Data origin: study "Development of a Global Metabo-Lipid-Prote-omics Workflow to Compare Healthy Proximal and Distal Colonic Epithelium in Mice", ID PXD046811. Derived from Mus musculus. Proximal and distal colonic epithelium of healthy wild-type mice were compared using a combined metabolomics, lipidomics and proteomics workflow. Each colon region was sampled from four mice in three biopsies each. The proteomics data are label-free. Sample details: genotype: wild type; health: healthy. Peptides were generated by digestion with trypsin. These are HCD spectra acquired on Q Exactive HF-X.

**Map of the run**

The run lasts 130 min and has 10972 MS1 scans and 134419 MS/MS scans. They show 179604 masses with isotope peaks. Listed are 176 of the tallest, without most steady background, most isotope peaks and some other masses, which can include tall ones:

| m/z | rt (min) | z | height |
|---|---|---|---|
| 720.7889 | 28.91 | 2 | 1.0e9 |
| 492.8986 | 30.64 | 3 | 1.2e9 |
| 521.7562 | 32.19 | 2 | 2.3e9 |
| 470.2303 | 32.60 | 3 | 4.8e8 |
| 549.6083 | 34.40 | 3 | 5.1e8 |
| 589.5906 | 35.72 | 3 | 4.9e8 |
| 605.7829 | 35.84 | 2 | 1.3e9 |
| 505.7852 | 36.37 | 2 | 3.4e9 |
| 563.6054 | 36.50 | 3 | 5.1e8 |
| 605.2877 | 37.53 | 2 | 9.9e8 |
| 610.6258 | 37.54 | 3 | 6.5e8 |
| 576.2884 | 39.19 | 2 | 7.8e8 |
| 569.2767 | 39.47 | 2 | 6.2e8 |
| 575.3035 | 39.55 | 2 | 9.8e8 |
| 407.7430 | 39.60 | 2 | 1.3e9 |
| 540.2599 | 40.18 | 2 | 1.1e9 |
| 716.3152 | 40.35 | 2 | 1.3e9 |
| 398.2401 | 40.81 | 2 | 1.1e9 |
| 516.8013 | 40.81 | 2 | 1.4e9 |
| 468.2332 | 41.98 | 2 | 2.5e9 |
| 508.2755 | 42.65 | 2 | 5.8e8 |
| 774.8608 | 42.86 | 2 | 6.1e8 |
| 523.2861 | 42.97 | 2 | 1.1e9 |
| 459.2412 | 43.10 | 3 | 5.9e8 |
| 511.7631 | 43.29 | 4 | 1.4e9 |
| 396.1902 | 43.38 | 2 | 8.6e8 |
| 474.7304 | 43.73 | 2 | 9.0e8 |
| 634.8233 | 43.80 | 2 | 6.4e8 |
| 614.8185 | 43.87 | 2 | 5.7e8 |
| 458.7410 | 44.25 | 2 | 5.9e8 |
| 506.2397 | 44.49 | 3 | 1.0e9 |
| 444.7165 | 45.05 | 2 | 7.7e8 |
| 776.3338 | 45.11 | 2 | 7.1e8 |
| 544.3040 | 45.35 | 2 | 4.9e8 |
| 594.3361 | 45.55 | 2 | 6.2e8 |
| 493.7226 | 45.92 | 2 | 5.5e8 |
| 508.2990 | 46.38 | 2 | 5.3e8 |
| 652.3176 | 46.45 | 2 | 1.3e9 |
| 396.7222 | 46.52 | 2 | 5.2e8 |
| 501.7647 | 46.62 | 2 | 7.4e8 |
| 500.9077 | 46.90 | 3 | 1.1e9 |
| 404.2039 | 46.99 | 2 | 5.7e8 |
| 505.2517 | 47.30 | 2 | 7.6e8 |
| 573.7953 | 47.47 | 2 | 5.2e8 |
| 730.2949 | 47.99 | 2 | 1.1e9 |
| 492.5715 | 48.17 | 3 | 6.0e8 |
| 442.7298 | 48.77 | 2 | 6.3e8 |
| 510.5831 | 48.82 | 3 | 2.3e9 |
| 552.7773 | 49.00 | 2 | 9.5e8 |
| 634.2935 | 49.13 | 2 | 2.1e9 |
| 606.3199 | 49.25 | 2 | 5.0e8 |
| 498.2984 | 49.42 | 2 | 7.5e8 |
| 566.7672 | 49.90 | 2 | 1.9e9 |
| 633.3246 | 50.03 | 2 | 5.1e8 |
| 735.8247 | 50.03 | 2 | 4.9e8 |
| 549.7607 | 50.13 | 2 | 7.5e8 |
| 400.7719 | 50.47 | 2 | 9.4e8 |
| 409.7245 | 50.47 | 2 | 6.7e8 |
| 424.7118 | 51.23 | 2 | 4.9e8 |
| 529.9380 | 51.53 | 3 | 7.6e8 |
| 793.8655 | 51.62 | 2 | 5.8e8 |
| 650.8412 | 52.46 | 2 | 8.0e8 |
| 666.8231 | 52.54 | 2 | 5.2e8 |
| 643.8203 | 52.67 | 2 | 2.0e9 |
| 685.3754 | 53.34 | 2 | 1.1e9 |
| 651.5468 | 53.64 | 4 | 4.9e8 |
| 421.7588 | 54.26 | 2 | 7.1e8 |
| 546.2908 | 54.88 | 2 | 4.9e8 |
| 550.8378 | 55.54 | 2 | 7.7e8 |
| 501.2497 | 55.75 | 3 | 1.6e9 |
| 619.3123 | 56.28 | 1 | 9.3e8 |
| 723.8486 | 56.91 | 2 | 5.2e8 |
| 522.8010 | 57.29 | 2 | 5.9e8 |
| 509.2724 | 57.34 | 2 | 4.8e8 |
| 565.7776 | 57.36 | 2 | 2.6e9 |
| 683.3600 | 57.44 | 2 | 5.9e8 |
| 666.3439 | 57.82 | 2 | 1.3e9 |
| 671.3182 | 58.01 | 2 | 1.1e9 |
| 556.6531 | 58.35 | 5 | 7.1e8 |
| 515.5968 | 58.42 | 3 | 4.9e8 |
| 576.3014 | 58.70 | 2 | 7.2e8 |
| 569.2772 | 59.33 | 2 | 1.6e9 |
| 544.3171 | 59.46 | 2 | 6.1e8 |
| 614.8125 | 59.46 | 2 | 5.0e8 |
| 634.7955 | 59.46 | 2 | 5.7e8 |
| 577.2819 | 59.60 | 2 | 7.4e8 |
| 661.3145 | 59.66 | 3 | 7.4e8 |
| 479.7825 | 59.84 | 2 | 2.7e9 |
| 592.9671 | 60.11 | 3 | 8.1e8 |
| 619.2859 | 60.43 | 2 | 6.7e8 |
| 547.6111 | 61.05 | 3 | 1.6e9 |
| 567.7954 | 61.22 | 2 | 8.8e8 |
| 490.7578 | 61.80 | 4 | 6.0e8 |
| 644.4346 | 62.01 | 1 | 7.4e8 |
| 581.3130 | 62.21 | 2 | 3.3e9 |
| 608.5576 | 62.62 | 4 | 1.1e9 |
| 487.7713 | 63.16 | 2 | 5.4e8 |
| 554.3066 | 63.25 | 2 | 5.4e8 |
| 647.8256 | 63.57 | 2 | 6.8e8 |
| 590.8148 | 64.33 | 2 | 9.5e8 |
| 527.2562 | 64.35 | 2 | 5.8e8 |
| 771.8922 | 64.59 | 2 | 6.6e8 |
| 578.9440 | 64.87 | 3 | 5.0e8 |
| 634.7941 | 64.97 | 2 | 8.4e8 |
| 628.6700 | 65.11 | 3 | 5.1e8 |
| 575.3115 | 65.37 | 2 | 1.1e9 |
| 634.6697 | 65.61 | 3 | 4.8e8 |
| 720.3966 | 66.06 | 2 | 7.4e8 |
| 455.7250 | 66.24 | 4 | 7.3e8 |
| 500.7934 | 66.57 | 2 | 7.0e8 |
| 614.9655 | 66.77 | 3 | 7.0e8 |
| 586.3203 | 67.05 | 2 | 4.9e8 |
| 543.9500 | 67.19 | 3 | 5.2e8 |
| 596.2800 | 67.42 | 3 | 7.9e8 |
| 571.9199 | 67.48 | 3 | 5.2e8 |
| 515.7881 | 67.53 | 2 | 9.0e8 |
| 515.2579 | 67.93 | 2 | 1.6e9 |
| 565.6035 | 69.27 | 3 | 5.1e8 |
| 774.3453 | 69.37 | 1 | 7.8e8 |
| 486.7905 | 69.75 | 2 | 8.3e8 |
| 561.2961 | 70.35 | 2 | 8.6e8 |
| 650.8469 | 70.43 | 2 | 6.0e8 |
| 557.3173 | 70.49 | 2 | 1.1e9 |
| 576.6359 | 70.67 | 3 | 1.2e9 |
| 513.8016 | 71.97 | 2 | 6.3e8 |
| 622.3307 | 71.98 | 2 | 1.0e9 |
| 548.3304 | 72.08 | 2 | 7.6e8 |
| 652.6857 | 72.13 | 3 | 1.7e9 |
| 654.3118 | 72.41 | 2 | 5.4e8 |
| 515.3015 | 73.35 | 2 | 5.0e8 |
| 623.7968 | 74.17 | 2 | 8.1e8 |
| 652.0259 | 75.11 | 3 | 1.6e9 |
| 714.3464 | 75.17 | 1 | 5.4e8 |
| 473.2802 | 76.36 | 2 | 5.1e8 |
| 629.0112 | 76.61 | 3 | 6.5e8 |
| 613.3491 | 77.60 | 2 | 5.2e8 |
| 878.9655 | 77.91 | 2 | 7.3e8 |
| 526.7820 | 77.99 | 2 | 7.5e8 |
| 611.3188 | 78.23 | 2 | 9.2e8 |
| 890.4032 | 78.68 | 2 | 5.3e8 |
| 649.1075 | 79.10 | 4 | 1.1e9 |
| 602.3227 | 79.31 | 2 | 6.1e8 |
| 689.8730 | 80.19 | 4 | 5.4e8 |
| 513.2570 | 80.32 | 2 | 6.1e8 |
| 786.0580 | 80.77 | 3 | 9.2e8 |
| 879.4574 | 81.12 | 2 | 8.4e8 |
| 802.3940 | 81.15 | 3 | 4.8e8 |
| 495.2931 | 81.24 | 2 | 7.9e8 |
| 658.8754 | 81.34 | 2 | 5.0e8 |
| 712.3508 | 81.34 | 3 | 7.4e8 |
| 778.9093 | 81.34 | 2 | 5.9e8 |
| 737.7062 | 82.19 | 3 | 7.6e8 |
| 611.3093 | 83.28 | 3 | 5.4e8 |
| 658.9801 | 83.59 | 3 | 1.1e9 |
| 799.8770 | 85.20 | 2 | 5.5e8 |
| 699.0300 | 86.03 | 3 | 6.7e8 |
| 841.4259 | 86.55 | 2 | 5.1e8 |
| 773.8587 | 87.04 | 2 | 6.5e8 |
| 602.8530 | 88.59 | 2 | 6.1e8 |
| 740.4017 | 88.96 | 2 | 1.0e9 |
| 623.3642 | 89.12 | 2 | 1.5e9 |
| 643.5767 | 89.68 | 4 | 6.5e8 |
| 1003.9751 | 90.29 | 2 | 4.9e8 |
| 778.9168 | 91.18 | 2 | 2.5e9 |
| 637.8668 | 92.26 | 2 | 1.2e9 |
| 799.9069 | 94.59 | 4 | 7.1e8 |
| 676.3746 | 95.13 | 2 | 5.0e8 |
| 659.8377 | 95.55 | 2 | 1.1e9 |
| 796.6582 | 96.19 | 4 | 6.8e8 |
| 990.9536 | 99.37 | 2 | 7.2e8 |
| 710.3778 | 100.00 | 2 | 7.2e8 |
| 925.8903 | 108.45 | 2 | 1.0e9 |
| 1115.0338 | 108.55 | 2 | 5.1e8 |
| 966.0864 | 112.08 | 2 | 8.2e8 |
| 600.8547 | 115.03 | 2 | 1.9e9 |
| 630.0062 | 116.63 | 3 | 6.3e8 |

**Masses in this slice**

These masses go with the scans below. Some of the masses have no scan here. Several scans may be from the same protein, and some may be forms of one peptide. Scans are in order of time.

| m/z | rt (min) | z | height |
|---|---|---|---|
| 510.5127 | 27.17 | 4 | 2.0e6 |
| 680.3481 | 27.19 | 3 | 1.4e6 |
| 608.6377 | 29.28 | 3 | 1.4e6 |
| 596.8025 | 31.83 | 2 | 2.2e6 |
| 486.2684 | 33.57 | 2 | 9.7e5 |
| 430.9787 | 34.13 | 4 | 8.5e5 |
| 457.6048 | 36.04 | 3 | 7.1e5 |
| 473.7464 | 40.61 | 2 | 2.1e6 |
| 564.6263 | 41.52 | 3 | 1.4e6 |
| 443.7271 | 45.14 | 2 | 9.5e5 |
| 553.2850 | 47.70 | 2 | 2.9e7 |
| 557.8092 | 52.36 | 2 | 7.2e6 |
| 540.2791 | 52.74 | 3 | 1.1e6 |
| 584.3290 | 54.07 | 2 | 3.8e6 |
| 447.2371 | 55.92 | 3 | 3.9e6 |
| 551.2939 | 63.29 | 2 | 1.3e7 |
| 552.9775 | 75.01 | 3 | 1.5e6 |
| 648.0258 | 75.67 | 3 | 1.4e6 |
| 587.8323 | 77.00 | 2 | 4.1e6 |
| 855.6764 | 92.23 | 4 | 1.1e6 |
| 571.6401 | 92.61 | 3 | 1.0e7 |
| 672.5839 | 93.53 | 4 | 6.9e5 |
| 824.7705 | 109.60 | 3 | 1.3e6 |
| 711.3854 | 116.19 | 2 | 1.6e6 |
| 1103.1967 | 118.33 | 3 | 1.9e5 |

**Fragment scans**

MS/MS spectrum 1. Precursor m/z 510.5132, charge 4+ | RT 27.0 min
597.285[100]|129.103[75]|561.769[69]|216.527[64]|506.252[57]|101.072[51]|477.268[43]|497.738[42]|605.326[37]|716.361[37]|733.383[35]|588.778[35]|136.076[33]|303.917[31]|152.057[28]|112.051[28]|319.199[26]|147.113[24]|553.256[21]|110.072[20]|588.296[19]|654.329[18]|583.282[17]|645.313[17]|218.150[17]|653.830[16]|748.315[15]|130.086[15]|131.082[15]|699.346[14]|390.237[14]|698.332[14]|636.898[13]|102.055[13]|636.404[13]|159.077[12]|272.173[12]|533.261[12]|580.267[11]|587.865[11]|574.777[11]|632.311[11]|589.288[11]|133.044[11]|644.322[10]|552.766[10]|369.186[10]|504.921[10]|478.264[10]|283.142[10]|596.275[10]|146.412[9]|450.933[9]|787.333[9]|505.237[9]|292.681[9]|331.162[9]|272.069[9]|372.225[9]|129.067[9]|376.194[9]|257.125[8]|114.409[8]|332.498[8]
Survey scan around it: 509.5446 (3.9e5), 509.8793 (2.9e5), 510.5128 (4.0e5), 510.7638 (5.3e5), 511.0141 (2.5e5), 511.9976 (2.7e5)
Candidates, best first: {"SKQQHQEQQALQQSATAK": "99%"}
Protein: Early endosome antigen 1 (Eea1, Q8BL66)
Peak assignments:
147.113: y1 +K
218.150: y2 +A
319.199: y3 +T
390.237: y4 +A
477.268: y5 +S
605.326: y6 +Q
733.383: y7 +Q
369.186: b6^2+
497.738: b8^2+ +EQ
561.769: b9^2+ +Q
597.285: b10^2+ +A
653.830: b11^2+ +L
129.103: y1-18
130.086: y1-17
372.225: y4-18
588.296: y6-17
716.361: y7-17
552.766: b9-18^2+
553.256: b9-17^2+
588.778: b10-17^2+
645.313: b11-17^2+
506.252: p-17^4+
131.082: int. SA-28
159.077: int. SA
257.125: int. QQ
331.162: int. SATA
101.072: imm. Q
102.055: imm. E
110.072: imm. H
654.329: b11^2+ M+1

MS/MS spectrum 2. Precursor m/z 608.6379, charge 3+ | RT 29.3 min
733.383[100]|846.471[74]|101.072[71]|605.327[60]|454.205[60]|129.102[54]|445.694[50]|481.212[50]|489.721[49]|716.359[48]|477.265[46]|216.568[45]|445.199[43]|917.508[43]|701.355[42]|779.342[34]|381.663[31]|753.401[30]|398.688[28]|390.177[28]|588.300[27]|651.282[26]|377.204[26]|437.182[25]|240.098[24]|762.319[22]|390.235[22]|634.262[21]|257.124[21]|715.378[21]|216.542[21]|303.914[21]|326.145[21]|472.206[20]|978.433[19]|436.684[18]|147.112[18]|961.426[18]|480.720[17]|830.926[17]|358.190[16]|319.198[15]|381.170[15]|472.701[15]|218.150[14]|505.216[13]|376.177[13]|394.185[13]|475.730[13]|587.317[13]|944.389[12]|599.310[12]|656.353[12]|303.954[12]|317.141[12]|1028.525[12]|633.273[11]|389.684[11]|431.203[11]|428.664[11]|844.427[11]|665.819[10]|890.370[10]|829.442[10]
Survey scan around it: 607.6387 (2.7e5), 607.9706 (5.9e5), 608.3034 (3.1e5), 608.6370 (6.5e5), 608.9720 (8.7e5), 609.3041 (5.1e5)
Against scan 1, this peptide measures about 215.13 Da lighter. Recurring here: that scan's y1, y2, y3, y4, y5, y6 and y7. Moved by the same mass, divided by the ion's charge: scan 1's b8^2+ to 390.177 (b6^2+ here), b9^2+ to 454.205 (b7^2+ here), b10^2+ to 489.721 (b8^2+ here).
Candidates, best first: {"QQHQEQQALQQSATAK": "99%"}
Protein: Early endosome antigen 1 (Eea1, Q8BL66)
Peak assignments:
147.112: y1 +K
218.150: y2 +A
319.198: y3 +T
390.235: y4 +A
477.265: y5 +S
605.327: y6 +Q
733.383: y7 +Q
846.471: y8 +L
917.508: y9 +A
587.317: y11^2+ +QQ
257.124: b2 +QQ
394.185: b3 +H
651.282: b5 +QE
326.145: b5^2+
779.342: b6 +Q
390.177: b6^2+
454.205: b7^2+ +Q
978.433: b8 +A
489.721: b8^2+
129.102: y1-18
588.300: y6-17
715.378: y7-18
716.359: y7-17
358.190: y7-18^2+
829.442: y8-17
1028.525: y10-17
240.098: b2-17
376.177: b3-18
505.216: b4-17
633.273: b5-18
634.262: b5-17
317.141: b5-18^2+
762.319: b6-17
381.170: b6-18^2+
381.663: b6-17^2+
890.370: b7-17
445.199: b7-18^2+
445.694: b7-17^2+
961.426: b8-17
480.720: b8-18^2+
481.212: b8-17^2+
665.819: b11-17^2+
101.072: a1

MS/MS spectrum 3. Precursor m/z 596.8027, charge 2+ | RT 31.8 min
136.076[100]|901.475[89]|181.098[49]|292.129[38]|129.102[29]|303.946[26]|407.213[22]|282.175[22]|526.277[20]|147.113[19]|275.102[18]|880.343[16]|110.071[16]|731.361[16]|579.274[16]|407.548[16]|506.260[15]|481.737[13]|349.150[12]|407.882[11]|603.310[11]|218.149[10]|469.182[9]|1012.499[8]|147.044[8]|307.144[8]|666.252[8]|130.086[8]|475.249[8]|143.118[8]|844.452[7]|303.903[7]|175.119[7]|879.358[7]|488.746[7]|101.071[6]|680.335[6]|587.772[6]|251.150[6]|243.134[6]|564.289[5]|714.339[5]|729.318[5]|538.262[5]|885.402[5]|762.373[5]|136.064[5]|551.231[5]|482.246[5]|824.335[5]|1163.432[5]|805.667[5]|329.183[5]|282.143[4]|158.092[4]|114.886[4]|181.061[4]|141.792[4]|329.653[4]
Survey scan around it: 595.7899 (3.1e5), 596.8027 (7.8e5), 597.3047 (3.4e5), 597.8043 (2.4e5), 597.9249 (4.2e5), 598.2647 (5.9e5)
Candidates, best first: {"YQGLQQQEAK": "99%"}
Protein: Early endosome antigen 1 (Eea1, Q8BL66)
Peak assignments:
147.113: y1 +K
218.149: y2 +A
475.249: y4 +QE
603.310: y5 +Q
844.452: y7 +LQ
901.475: y8 +G
292.129: b2 +YQ
349.150: b3 +G
129.102: y1-18
130.086: y1-17
329.183: y3-18
714.339: y6-17
1012.499: y9-17
506.260: y9-18^2+
275.102: b2-17
101.071: imm. Q
136.076: imm. Y

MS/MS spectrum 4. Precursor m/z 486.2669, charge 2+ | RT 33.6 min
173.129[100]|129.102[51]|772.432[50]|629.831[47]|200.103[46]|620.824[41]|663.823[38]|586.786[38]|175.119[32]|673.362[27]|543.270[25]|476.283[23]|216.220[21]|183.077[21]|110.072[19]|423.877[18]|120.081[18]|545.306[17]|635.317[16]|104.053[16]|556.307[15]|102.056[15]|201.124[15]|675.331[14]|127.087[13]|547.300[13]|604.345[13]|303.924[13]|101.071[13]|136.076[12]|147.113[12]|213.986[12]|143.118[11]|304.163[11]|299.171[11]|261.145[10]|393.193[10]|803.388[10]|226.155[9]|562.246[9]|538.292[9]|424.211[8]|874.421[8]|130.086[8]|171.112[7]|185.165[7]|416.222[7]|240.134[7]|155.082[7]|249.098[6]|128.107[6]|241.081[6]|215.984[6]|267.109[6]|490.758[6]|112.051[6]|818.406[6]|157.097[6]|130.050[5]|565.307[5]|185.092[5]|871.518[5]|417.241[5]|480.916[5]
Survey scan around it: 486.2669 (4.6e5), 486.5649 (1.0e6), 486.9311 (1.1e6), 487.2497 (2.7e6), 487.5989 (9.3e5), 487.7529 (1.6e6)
Candidates, best first: {"AQVQQLER": "99%"}
Protein: Golgin subfamily A member 4 (Golga4, Q91VW5)
Peak assignments:
175.119: y1 +R
304.163: y2 +E
417.241: y3 +L
545.306: y4 +Q
673.362: y5 +Q
772.432: y6 +V
200.103: b2 +AQ
299.171: b3 +V
183.077: b2-17
101.071: imm. Q
102.056: imm. E

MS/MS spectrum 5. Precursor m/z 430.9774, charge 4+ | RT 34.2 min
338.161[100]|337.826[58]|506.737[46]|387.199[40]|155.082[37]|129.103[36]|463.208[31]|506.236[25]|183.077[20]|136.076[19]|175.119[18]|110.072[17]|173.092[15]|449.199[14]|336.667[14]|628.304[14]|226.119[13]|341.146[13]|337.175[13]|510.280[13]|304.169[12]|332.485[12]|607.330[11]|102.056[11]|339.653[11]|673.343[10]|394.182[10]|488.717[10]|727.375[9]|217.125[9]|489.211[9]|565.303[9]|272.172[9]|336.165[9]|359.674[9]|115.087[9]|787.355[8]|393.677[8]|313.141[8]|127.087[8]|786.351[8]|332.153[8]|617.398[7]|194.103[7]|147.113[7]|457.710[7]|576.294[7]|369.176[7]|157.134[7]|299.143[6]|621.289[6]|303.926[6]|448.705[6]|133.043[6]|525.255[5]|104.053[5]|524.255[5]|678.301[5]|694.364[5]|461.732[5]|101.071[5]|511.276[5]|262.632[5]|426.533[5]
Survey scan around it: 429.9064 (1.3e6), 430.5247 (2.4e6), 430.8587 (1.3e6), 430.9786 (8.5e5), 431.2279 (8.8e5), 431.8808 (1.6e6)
Candidates, best first: {"QAASEKESC(cam)ITQLKK": "60%"}
Protein: Golgin subfamily A member 4 (Golga4, Q91VW5), if the peptide is right
Peak assignments:
147.113: y1 +K
617.398: y5
129.103: y1-18
183.077: b2-17
341.146: b4-17
101.071: a1
102.056: imm. E
133.043: imm. C(cam)

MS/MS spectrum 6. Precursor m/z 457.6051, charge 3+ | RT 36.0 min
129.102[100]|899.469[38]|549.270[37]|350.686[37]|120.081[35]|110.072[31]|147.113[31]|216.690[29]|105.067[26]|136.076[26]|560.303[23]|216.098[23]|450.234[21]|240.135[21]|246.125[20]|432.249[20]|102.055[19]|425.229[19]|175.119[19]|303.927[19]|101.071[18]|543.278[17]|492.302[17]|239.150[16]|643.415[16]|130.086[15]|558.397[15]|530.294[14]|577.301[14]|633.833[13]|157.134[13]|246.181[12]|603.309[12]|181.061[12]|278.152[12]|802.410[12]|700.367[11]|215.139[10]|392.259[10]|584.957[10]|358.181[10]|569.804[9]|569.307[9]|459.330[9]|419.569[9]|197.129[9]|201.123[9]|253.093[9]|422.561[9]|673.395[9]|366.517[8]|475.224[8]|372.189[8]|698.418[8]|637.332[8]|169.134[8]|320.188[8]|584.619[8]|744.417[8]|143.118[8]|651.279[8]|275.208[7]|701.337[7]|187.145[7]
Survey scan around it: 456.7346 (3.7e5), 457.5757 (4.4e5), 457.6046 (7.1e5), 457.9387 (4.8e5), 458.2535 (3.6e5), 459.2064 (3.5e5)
Candidates, best first: {"KKQIEALQGEVK": "99%"}
Protein: Early endosome antigen 1 (Eea1, Q8BL66)
Peak assignments:
147.113: y1 +K
246.181: y2 +V
432.249: y4 +GE
560.303: y5 +Q
673.395: y6 +L
744.417: y7 +A
129.102: b2^2+ +KK
698.418: b6
130.086: y1-17
543.278: y5-17
101.071: imm. Q
102.055: imm. E

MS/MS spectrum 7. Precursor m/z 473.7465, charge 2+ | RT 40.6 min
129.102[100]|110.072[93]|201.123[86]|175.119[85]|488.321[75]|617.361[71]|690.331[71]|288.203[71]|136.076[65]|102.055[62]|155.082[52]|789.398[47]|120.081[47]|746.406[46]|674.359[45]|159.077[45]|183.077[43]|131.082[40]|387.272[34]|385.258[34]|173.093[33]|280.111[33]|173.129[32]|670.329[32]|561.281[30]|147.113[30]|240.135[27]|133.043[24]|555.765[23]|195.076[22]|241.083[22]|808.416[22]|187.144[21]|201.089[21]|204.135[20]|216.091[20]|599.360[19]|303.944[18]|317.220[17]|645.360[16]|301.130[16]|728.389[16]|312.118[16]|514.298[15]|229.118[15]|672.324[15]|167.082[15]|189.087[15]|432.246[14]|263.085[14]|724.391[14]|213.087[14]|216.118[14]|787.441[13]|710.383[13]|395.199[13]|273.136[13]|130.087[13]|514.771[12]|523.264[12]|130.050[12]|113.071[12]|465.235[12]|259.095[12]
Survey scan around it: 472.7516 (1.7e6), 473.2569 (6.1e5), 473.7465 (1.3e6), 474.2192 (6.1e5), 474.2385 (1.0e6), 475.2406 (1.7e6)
Candidates, best first: {"EAEETVLR": "99%"}
Protein: Golgin subfamily A member 4 (Golga4, Q91VW5)
Peak assignments:
175.119: y1 +R
288.203: y2 +L
387.272: y3 +V
488.321: y4 +T
617.361: y5 +E
746.406: y6 +E
201.089: b2 +EA
728.389: y6-18
183.077: b2-18
312.118: b3-18
102.055: a1
173.093: a2
465.235: p-17^2+

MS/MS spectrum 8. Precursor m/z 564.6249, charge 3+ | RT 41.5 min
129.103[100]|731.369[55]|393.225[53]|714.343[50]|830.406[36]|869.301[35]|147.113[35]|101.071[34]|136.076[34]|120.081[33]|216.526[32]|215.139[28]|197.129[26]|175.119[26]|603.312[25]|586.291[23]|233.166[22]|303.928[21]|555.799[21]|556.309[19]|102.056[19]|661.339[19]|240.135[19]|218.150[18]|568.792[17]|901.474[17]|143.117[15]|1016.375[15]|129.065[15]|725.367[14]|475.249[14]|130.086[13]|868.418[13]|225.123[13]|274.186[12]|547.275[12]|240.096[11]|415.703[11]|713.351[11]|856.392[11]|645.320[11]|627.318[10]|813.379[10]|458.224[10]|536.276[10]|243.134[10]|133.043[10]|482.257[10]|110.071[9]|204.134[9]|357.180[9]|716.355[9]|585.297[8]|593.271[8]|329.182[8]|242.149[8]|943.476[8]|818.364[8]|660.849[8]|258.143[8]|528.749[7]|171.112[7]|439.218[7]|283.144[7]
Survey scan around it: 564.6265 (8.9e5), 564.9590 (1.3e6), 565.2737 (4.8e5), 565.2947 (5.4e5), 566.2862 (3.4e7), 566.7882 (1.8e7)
Against scan 3, this peptide measures about 499.26 Da heavier. Recurring here: that scan's y1, y2, y4, y5 and y8.
Candidates, best first: {"ELEKYQGLQQQEAK": "99%"}
Protein: Early endosome antigen 1 (Eea1, Q8BL66)
Peak assignments:
147.113: y1 +K
218.150: y2 +A
475.249: y4 +QE
603.312: y5 +Q
731.369: y6 +Q
901.474: y8 +GL
660.849: y11^2+ +KYQ
725.367: y12^2+ +E
243.134: b2 +EL
129.103: y1-18
130.086: y1-17
329.182: y3-18
458.224: y4-17
585.297: y5-18
713.351: y6-18
714.343: y6-17
357.180: y6-18^2+
225.123: b2-18
482.257: b4-18
645.320: b5-18
830.406: b7-18
415.703: b7-18^2+
536.276: b9-18^2+
102.056: a1
215.139: a2
143.117: int. GL-28
171.112: int. GL
240.135: int. EK-18
242.149: int. LQ
258.143: int. EK
101.071: imm. Q
136.076: imm. Y

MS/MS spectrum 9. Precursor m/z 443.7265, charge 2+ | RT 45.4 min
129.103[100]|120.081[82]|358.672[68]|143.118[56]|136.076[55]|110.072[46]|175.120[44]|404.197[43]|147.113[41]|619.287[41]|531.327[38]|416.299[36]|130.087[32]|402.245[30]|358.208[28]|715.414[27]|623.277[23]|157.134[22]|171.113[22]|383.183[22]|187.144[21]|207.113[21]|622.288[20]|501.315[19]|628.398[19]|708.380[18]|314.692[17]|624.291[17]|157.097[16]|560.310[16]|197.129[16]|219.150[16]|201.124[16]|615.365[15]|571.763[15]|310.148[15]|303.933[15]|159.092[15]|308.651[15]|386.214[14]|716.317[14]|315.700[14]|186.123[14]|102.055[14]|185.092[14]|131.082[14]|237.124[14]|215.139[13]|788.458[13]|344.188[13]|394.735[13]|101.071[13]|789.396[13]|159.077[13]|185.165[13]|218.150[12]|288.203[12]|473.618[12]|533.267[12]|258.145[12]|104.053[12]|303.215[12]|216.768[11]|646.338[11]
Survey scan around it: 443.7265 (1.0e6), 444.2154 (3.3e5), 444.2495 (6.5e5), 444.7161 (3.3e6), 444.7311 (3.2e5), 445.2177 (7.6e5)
Candidates, best first: none found

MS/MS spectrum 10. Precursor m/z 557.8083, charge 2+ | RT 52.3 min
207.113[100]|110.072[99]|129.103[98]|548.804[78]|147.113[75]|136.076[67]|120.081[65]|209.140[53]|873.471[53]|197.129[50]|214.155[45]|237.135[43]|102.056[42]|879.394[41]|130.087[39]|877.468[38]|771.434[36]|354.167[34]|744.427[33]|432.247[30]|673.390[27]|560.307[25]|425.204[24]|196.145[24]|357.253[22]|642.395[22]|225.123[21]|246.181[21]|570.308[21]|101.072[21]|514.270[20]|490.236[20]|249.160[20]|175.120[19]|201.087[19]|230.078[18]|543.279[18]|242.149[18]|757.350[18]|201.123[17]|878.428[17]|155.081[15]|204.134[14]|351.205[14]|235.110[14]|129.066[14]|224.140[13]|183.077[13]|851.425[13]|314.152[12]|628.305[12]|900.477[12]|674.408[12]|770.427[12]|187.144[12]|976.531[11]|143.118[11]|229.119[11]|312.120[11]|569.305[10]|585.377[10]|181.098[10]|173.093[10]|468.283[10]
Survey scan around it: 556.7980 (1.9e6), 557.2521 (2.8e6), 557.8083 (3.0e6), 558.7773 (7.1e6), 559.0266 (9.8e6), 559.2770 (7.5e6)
Against scan 6, this peptide measures about 256.19 Da lighter. Recurring here: scan 6's y1, y2, y4, y5, y6 and y7.
Candidates, best first: {"QIEALQGEVK": "99%"}
Protein: Early endosome antigen 1 (Eea1, Q8BL66)
Peak assignments:
147.113: y1 +K
246.181: y2 +V
432.247: y4 +GE
560.307: y5 +Q
673.390: y6 +L
744.427: y7 +A
873.471: y8 +E
242.149: b2 +QI
129.103: y1-18
130.087: y1-17
543.279: y5-17
224.140: b2-18
225.123: b2-17
354.167: b3-17
425.204: b4-17
851.425: b8-18
101.072: a1
214.155: a2
548.804: p-18^2+
102.056: imm. E

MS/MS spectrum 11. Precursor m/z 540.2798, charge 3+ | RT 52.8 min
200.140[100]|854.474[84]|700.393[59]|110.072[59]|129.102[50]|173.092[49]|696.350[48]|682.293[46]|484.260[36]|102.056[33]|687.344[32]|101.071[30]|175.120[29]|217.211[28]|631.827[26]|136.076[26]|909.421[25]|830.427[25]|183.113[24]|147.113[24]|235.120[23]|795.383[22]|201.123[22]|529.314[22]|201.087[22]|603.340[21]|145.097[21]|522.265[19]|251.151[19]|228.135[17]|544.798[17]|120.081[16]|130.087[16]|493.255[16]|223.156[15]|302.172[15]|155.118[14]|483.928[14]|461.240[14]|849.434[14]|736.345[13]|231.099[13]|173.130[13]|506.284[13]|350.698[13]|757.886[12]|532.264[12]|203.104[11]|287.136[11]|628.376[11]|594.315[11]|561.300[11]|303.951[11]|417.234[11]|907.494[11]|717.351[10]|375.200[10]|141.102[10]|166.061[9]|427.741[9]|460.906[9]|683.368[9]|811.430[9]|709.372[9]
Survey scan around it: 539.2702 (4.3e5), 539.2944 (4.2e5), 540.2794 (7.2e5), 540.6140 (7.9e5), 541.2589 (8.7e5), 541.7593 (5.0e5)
Candidates, best first: {"NLESSPHPEVPAVSR": "99%"}
Protein: Golgin subfamily A member 4 (Golga4, Q91VW5)
Peak assignments:
175.120: y1 +R
529.314: y5
628.376: y6 +V
854.474: y8 +PE
427.741: y8^2+
544.798: y10^2+ +PH
631.827: y12^2+ +SS
696.350: y13^2+ +E
228.135: b2 +NL
687.344: y13-18^2+
200.140: a2
102.056: imm. E
110.072: imm. H
Further peaks fit a co-eluting peptide: ATNLC(cam)FAER, 2+, precursor 541.26. Ions: b2 173.092, b3 287.136, y3 375.200, y4 522.265, y6 795.383, y7 909.421

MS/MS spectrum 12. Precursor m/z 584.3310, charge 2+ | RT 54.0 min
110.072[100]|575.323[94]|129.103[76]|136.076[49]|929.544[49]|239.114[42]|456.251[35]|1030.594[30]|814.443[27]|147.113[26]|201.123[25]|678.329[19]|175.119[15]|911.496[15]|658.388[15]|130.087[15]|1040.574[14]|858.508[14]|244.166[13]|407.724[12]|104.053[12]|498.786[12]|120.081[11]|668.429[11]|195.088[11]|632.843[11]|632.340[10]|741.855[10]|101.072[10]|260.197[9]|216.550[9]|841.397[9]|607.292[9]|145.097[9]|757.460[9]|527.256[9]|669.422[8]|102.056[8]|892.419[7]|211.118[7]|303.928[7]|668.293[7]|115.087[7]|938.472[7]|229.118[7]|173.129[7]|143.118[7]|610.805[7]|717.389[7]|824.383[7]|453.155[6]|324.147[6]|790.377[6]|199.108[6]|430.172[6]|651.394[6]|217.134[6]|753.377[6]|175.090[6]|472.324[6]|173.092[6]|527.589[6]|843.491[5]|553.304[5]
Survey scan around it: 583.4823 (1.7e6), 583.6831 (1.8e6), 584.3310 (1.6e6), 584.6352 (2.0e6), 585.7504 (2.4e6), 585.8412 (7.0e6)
Candidates, best first: {"HTATVGEALLR": "99%"}
Protein: Golgin subfamily A member 4 (Golga4, Q91VW5)
Peak assignments:
175.119: y1 +R
472.324: y4 +ALL
658.388: y6 +GE
757.460: y7 +V
858.508: y8 +T
929.544: y9 +A
1030.594: y10 +T
239.114: b2 +HT
678.329: b7-18
211.118: a2
575.323: p-18^2+
102.056: imm. E
110.072: imm. H
Further peaks fit a co-eluting peptide: NHGANLAYPPGSTSPIR, 3+, precursor 584.63. Ions: b6 607.292, y7 717.389, y8 814.443, b8 841.397, y9 911.496

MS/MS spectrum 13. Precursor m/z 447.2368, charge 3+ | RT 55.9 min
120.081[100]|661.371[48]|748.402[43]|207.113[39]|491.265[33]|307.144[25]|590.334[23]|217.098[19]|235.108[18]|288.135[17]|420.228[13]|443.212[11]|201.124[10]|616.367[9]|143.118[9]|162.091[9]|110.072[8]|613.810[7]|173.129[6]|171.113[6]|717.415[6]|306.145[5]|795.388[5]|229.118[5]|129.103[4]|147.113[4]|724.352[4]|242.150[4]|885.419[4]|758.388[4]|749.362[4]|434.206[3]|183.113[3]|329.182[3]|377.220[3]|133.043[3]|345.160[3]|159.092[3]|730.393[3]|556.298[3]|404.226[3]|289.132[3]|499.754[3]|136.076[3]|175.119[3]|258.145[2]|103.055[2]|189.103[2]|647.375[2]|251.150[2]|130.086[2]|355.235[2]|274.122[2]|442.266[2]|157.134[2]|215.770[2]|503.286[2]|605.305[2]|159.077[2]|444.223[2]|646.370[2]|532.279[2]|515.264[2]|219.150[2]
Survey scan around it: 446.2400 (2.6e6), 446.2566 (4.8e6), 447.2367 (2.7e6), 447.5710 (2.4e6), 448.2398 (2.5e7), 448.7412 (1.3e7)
Candidates, best first: {"LDLLHSEQSAAR": "99%"}
Protein: Golgin subfamily A member 4 (Golga4, Q91VW5)
Peak assignments:
175.119: y1 +R
404.226: y4 +SAA
532.279: y5 +Q
885.419: y8 +HSE
443.212: y8^2+
499.754: y9^2+ +L
556.298: y10^2+ +L
613.810: y11^2+ +D
229.118: b2 +LD
434.206: y8-18^2+
661.371: b6-18
201.124: a2
110.072: imm. H

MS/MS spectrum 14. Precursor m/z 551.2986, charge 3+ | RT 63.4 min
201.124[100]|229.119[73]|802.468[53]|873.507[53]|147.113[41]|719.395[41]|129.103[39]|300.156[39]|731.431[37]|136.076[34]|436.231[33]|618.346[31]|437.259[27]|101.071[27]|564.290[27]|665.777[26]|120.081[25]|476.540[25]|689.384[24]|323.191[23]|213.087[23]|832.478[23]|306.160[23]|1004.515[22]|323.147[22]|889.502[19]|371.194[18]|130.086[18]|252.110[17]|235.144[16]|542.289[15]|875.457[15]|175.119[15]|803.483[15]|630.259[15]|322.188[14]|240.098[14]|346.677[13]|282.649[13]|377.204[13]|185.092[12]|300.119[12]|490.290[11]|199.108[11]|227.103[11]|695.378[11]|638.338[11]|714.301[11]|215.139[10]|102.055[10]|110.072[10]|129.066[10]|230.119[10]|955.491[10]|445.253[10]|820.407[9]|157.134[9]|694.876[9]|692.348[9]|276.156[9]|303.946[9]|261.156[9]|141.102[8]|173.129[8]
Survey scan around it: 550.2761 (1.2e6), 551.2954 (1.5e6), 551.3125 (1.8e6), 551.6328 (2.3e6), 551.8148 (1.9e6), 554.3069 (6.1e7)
Candidates, best first: {"NHALQQQLTQLTEK": "99%"}
Protein: Early endosome antigen 1 (Eea1, Q8BL66)
Peak assignments:
147.113: y1 +K
276.156: y2 +E
377.204: y3 +T
490.290: y4 +L
618.346: y5 +Q
719.395: y6 +T
832.478: y7 +L
252.110: b2 +NH
323.147: b3 +A
436.231: b4 +L
564.290: b5 +Q
282.649: b5^2+
692.348: b6 +Q
346.677: b6^2+
820.407: b7 +Q
129.103: y1-18
130.086: y1-17
322.188: int. HAL
101.071: imm. Q
102.055: imm. E
110.072: imm. H
Further peaks fit a co-eluting peptide: DLAALEDKVK, 2+, precursor 551.31. Ions: b2 229.119, b3 300.156, b4 371.194, y6 731.431, y7 802.468, y8 873.507

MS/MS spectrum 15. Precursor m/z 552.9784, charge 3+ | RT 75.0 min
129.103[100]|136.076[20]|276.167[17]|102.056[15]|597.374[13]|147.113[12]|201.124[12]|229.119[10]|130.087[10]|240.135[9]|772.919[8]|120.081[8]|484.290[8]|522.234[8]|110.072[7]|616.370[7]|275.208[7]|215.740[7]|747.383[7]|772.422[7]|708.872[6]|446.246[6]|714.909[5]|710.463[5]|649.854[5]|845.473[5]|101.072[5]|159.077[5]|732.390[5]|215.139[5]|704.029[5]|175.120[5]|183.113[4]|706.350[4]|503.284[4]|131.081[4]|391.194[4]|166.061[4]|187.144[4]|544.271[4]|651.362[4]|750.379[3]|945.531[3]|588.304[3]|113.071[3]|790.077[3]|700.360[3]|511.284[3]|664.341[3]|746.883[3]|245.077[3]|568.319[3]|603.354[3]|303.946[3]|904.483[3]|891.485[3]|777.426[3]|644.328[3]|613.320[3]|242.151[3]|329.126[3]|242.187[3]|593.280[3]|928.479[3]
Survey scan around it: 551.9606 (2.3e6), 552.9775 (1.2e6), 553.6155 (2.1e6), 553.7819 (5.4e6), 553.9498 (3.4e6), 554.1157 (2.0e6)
Candidates, best first: {"LDLQNKSEILENIK": "99%"}
Protein: Early endosome antigen 1 (Eea1, Q8BL66)
Peak assignments:
147.113: y1 +K
503.284: y4 +ENI
616.370: y5 +L
945.531: y8 +SEI
714.909: y12^2+
772.422: y13^2+ +D
229.119: b2 +LD
928.479: b8
129.103: y1-18
130.087: y1-17
242.187: y2-18
649.854: y11-17^2+
201.124: a2
101.072: imm. Q
102.056: imm. E
772.919: y13^2+ M+1

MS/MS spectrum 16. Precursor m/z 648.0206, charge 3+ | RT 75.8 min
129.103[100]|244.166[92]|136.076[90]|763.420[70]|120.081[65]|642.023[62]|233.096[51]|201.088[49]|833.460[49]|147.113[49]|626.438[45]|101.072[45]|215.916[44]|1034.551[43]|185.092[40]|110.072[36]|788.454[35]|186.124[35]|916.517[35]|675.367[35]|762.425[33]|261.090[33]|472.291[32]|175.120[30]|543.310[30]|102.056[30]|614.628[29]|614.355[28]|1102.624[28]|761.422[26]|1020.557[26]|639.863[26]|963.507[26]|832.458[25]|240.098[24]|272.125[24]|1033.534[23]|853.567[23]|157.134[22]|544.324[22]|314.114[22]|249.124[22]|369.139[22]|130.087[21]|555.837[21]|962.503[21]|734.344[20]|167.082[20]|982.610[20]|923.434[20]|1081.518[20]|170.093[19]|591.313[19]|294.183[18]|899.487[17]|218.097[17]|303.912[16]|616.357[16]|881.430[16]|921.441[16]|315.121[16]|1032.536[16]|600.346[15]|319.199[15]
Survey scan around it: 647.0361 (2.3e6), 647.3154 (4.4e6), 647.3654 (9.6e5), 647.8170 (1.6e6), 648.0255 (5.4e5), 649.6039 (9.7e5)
Candidates, best first: {"QQELNKVSVQLDQLTAK": "90%"}
Protein: Early endosome antigen 1 (Eea1, Q8BL66)
Peak assignments:
147.113: y1 +K
319.199: y3 +TA
675.367: y6 +DQL
788.454: y7 +L
916.517: y8 +Q
1102.624: y10 +SV
129.103: y1-18
130.087: y1-17
543.310: y5-17
899.487: y8-17
240.098: b2-17
369.139: b3-17
101.072: a1
642.023: p-18^3+
102.056: imm. E

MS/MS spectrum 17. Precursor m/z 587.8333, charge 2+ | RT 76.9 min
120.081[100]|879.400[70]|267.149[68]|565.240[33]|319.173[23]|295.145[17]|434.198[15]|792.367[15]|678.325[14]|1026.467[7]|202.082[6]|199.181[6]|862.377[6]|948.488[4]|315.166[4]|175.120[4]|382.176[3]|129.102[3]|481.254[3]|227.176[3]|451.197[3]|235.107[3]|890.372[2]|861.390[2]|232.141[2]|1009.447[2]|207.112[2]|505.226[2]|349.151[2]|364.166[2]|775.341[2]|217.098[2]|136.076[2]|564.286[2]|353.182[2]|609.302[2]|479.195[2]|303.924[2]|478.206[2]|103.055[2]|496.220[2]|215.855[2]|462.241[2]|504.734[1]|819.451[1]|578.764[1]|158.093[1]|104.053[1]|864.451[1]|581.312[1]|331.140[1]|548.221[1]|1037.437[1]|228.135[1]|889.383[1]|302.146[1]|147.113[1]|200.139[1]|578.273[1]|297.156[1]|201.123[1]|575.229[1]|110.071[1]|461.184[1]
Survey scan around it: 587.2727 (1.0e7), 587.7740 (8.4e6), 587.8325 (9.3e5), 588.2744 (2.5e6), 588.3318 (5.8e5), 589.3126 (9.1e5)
Candidates, best first: {"ILELETSLEK": "90%"}
Protein: Golgin subfamily A member 4 (Golga4, Q91VW5)
Peak assignments:
147.113: y1 +K
819.451: y7
948.488: y8 +E
227.176: b2 +IL
129.102: y1-18
199.181: a2
Further peaks fit a co-eluting peptide: FFSNLMDSGR, 2+, precursor 587.27. Ions: y1 175.120, y2 232.141, b2 295.145, y3 319.173, b3 382.176, y4 434.198, b4 496.220, y5 565.240, b5 609.302, y6 678.325, y7 792.367, y8 879.400, y9 1026.467

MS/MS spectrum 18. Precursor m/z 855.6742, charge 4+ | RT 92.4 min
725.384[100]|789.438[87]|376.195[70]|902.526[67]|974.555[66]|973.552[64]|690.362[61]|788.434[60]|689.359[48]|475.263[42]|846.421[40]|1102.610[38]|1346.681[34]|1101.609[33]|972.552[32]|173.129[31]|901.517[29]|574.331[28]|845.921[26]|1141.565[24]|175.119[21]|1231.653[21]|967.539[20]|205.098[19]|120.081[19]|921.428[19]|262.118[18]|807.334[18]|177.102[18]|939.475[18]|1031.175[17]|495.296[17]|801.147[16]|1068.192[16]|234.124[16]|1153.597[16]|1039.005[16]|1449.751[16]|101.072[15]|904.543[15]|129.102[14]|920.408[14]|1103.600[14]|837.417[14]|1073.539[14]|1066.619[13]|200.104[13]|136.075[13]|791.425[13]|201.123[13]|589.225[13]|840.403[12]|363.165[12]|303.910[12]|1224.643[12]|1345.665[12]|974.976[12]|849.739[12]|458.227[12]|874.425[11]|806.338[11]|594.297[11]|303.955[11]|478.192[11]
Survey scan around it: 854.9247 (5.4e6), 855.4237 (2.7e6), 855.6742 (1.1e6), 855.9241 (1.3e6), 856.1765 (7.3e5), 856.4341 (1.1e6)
Candidates, best first: {"TVQETIDKAQEVEAELLESHQEETQQLHR picked at isotope +1": "25%"}
Protein: Golgin subfamily A member 4 (Golga4, Q91VW5), if the peptide is right
Peak assignments:
175.119: y1 +R
874.425: y14^2+
1039.005: y17^2+ +EAE
1073.539: y27^3+
201.123: b2 +TV
458.227: b4 +QE
173.129: a2
101.072: imm. Q

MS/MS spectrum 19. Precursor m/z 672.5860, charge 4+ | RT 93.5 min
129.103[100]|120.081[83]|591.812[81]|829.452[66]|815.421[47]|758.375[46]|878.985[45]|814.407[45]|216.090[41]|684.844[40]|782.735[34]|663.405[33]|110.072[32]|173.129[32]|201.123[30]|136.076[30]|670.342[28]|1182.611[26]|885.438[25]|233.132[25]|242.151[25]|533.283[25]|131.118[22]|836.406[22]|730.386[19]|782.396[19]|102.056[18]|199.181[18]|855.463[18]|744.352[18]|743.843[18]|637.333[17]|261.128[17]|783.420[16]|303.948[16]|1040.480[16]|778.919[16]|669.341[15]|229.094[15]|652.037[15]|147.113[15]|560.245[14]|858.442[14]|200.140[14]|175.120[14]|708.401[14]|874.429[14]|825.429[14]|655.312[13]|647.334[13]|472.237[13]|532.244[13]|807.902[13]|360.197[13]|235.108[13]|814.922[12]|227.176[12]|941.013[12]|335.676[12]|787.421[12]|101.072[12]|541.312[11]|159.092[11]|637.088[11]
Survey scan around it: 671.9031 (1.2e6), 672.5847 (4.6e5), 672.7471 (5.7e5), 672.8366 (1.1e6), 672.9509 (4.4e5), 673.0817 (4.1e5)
Candidates, best first: {"GGNLYHTEVSLFGEPTEFEYLRK picked at isotope +1": "90%"}
Protein: Golgin subfamily A member 4 (Golga4, Q91VW5)
Peak assignments:
147.113: y1 +K
708.401: y5
855.463: y6 +F
1182.611: y9 +PTE
591.812: y9^2+
684.844: y11^2+ +GE
758.375: y12^2+ +F
814.922: y13^2+ +L
858.442: y14^2+ +S
782.396: y19^3+
229.094: b3 +GGN
129.103: y1-18
200.140: y3-17^2+
647.334: y10-18^2+
1040.480: b10-18
743.843: b14-18^2+
744.352: b14-17^2+
102.056: imm. E
110.072: imm. H
120.081: imm. F
136.076: imm. Y
782.735: y19^3+ M+1
815.421: y13^2+ M+1

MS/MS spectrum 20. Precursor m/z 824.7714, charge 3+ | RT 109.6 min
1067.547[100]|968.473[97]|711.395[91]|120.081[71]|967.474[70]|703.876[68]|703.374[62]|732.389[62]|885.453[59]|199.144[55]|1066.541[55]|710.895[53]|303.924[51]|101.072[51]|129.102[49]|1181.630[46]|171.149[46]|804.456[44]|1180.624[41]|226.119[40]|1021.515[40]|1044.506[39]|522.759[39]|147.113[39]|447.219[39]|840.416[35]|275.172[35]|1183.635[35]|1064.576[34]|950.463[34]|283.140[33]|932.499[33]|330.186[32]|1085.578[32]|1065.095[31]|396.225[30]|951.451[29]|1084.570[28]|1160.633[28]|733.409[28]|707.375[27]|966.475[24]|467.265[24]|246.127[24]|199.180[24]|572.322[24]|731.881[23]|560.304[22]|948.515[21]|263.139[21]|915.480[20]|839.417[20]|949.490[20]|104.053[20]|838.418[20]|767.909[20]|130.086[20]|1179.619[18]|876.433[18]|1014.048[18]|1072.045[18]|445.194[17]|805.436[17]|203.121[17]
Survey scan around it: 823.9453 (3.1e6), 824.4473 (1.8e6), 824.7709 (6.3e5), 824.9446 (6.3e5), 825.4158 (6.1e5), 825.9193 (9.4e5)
Candidates, best first: {"DDITLLRQEVQDLQASLKEEK picked at isotope +1": "90%"}
Protein: Early endosome antigen 1 (Eea1, Q8BL66)
Peak assignments:
147.113: y1 +K
733.409: y6
804.456: y7 +A
932.499: y8 +Q
1160.633: y10 +DL
1014.048: y17^2+
1064.576: y18^2+ +T
445.194: b4
1084.570: b9
1183.635: b10 +V
129.102: y1-18
130.086: y1-17
915.480: y8-17
948.515: y16-18^2+
1066.541: b9-18
1067.547: b9-17
101.072: imm. Q
1085.578: b9 M+1

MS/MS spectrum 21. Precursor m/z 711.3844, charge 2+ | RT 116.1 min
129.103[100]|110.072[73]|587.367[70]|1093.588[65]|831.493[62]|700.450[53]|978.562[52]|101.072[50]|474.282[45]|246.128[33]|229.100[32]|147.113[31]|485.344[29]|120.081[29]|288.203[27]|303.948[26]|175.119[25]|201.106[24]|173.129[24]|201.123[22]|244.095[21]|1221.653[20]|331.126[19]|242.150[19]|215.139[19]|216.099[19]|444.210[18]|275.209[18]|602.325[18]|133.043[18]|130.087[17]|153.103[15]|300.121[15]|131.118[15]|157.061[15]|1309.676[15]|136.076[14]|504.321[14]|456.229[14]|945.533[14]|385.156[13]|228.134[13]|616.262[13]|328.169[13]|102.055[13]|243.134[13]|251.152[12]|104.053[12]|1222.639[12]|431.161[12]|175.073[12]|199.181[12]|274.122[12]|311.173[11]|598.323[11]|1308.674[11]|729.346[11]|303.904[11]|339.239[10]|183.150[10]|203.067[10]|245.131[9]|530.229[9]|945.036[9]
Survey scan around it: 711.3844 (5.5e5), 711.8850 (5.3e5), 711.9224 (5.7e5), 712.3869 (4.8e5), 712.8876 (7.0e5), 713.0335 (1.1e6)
Candidates, best first: {"LSQDFMILWLR": "99%"}
Protein: NHL repeat-containing protein 3 (Nhlrc3, Q8CCH2)
Peak assignments:
175.119: y1 +R
288.203: y2 +L
474.282: y3 +W
587.367: y4 +L
700.450: y5 +I
831.493: y6 +M
978.562: y7 +F
1093.588: y8 +D
1221.653: y9 +Q
1308.674: y10 +S
201.123: b2 +LS
444.210: b4 +QD
602.325: y9-18^2+
311.173: b3-18
173.129: a2
331.126: int. SQD
101.072: imm. Q
104.053: imm. M
120.081: imm. F
1309.676: y10 M+1

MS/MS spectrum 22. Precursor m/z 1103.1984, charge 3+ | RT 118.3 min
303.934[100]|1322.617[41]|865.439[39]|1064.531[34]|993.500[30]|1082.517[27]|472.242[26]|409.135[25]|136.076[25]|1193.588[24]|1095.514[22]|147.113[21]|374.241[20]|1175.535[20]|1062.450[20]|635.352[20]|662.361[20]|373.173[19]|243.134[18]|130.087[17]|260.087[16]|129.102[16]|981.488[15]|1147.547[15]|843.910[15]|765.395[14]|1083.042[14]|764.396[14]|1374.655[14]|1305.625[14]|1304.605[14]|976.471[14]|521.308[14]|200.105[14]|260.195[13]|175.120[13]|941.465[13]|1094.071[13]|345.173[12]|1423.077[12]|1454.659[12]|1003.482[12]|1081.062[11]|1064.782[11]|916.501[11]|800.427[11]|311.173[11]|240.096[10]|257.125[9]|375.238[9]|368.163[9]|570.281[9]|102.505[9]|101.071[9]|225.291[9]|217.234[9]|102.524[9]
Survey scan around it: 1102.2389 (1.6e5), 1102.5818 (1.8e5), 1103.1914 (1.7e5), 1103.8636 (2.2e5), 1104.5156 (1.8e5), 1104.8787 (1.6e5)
Candidates, best first: {"SDGLVTDSSAELQALEQQLEEAQTENFNIK": "99%"}
Protein: Early endosome antigen 1 (Eea1, Q8BL66)
Peak assignments:
147.113: y1 +K
260.195: y2 +I
374.241: y3 +N
521.308: y4 +F
635.352: y5 +N
764.396: y6 +E
865.439: y7 +T
993.500: y8 +Q
1064.531: y9 +A
1193.588: y10 +E
1322.617: y11 +E
260.087: b3 +SDG
373.173: b4 +L
472.242: b5 +V
1062.450: b11
1175.535: b12 +L
1374.655: b14 +QA
129.102: y1-18
130.087: y1-17
976.471: y8-17
1304.605: y11-18
1147.547: a12
200.105: int. QA
243.134: int. EL
257.125: int. QQ
101.071: imm. Q

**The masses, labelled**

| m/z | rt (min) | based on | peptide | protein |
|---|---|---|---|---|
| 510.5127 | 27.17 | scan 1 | SKQQHQEQQALQQSATAK | Eea1 |
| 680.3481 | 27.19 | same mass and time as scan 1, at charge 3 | SKQQHQEQQALQQSATAK | Eea1 |
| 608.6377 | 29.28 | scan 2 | QQHQEQQALQQSATAK | Eea1 |
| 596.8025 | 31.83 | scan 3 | YQGLQQQEAK | Eea1 |
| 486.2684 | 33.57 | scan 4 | AQVQQLER | Golga4 |
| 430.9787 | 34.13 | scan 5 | QAASEKESC(cam)ITQLKK (uncertain) | Golga4, if the peptide is right |
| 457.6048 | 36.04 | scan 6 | KKQIEALQGEVK | Eea1 |
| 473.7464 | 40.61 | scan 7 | EAEETVLR | Golga4 |
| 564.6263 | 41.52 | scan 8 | ELEKYQGLQQQEAK | Eea1 |
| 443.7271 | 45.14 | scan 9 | unknown | - |
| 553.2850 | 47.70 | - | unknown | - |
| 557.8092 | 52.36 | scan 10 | QIEALQGEVK | Eea1 |
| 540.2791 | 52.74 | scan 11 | NLESSPHPEVPAVSR | Golga4 |
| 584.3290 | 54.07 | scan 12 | HTATVGEALLR | Golga4 |
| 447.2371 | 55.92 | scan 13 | LDLLHSEQSAAR | Golga4 |
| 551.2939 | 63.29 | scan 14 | NHALQQQLTQLTEK | Eea1 |
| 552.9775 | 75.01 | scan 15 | LDLQNKSEILENIK | Eea1 |
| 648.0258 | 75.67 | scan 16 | QQELNKVSVQLDQLTAK | Eea1 |
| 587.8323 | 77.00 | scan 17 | ILELETSLEK | Golga4 |
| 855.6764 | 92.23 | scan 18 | TVQETIDKAQEVEAELLESHQEETQQLHR picked at isotope +1 (only a guess) | Golga4, if the peptide is right |
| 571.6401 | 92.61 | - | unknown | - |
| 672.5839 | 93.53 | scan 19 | GGNLYHTEVSLFGEPTEFEYLRK picked at isotope +1 | Golga4 |
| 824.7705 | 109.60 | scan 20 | DDITLLRQEVQDLQASLKEEK picked at isotope +1 | Eea1 |
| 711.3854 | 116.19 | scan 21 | LSQDFMILWLR | Nhlrc3 |
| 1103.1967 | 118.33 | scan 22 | SDGLVTDSSAELQALEQQLEEAQTENFNIK | Eea1 |

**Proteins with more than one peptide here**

- Scans 1, 2, 3, 6, 8, 10, 14, 15, 16, 20 and 22: 11 peptides of Early endosome antigen 1 (Eea1, Q8BL66). These scans cover residues 83-103, 112-155, 486-503, 570-583, 680-696, 786-799 and 972-983 of its 1411 residues.
- Scans 4, 7, 11, 12, 13, 17 and 19: 7 peptides of Golgin subfamily A member 4 (Golga4, Q91VW5). These scans cover residues 589-598, 820-831, 881-888, 1271-1281, 1597-1604, 1711-1725 and 2168-2190 of its 2238 residues. Scans 5 and 18 may belong here too.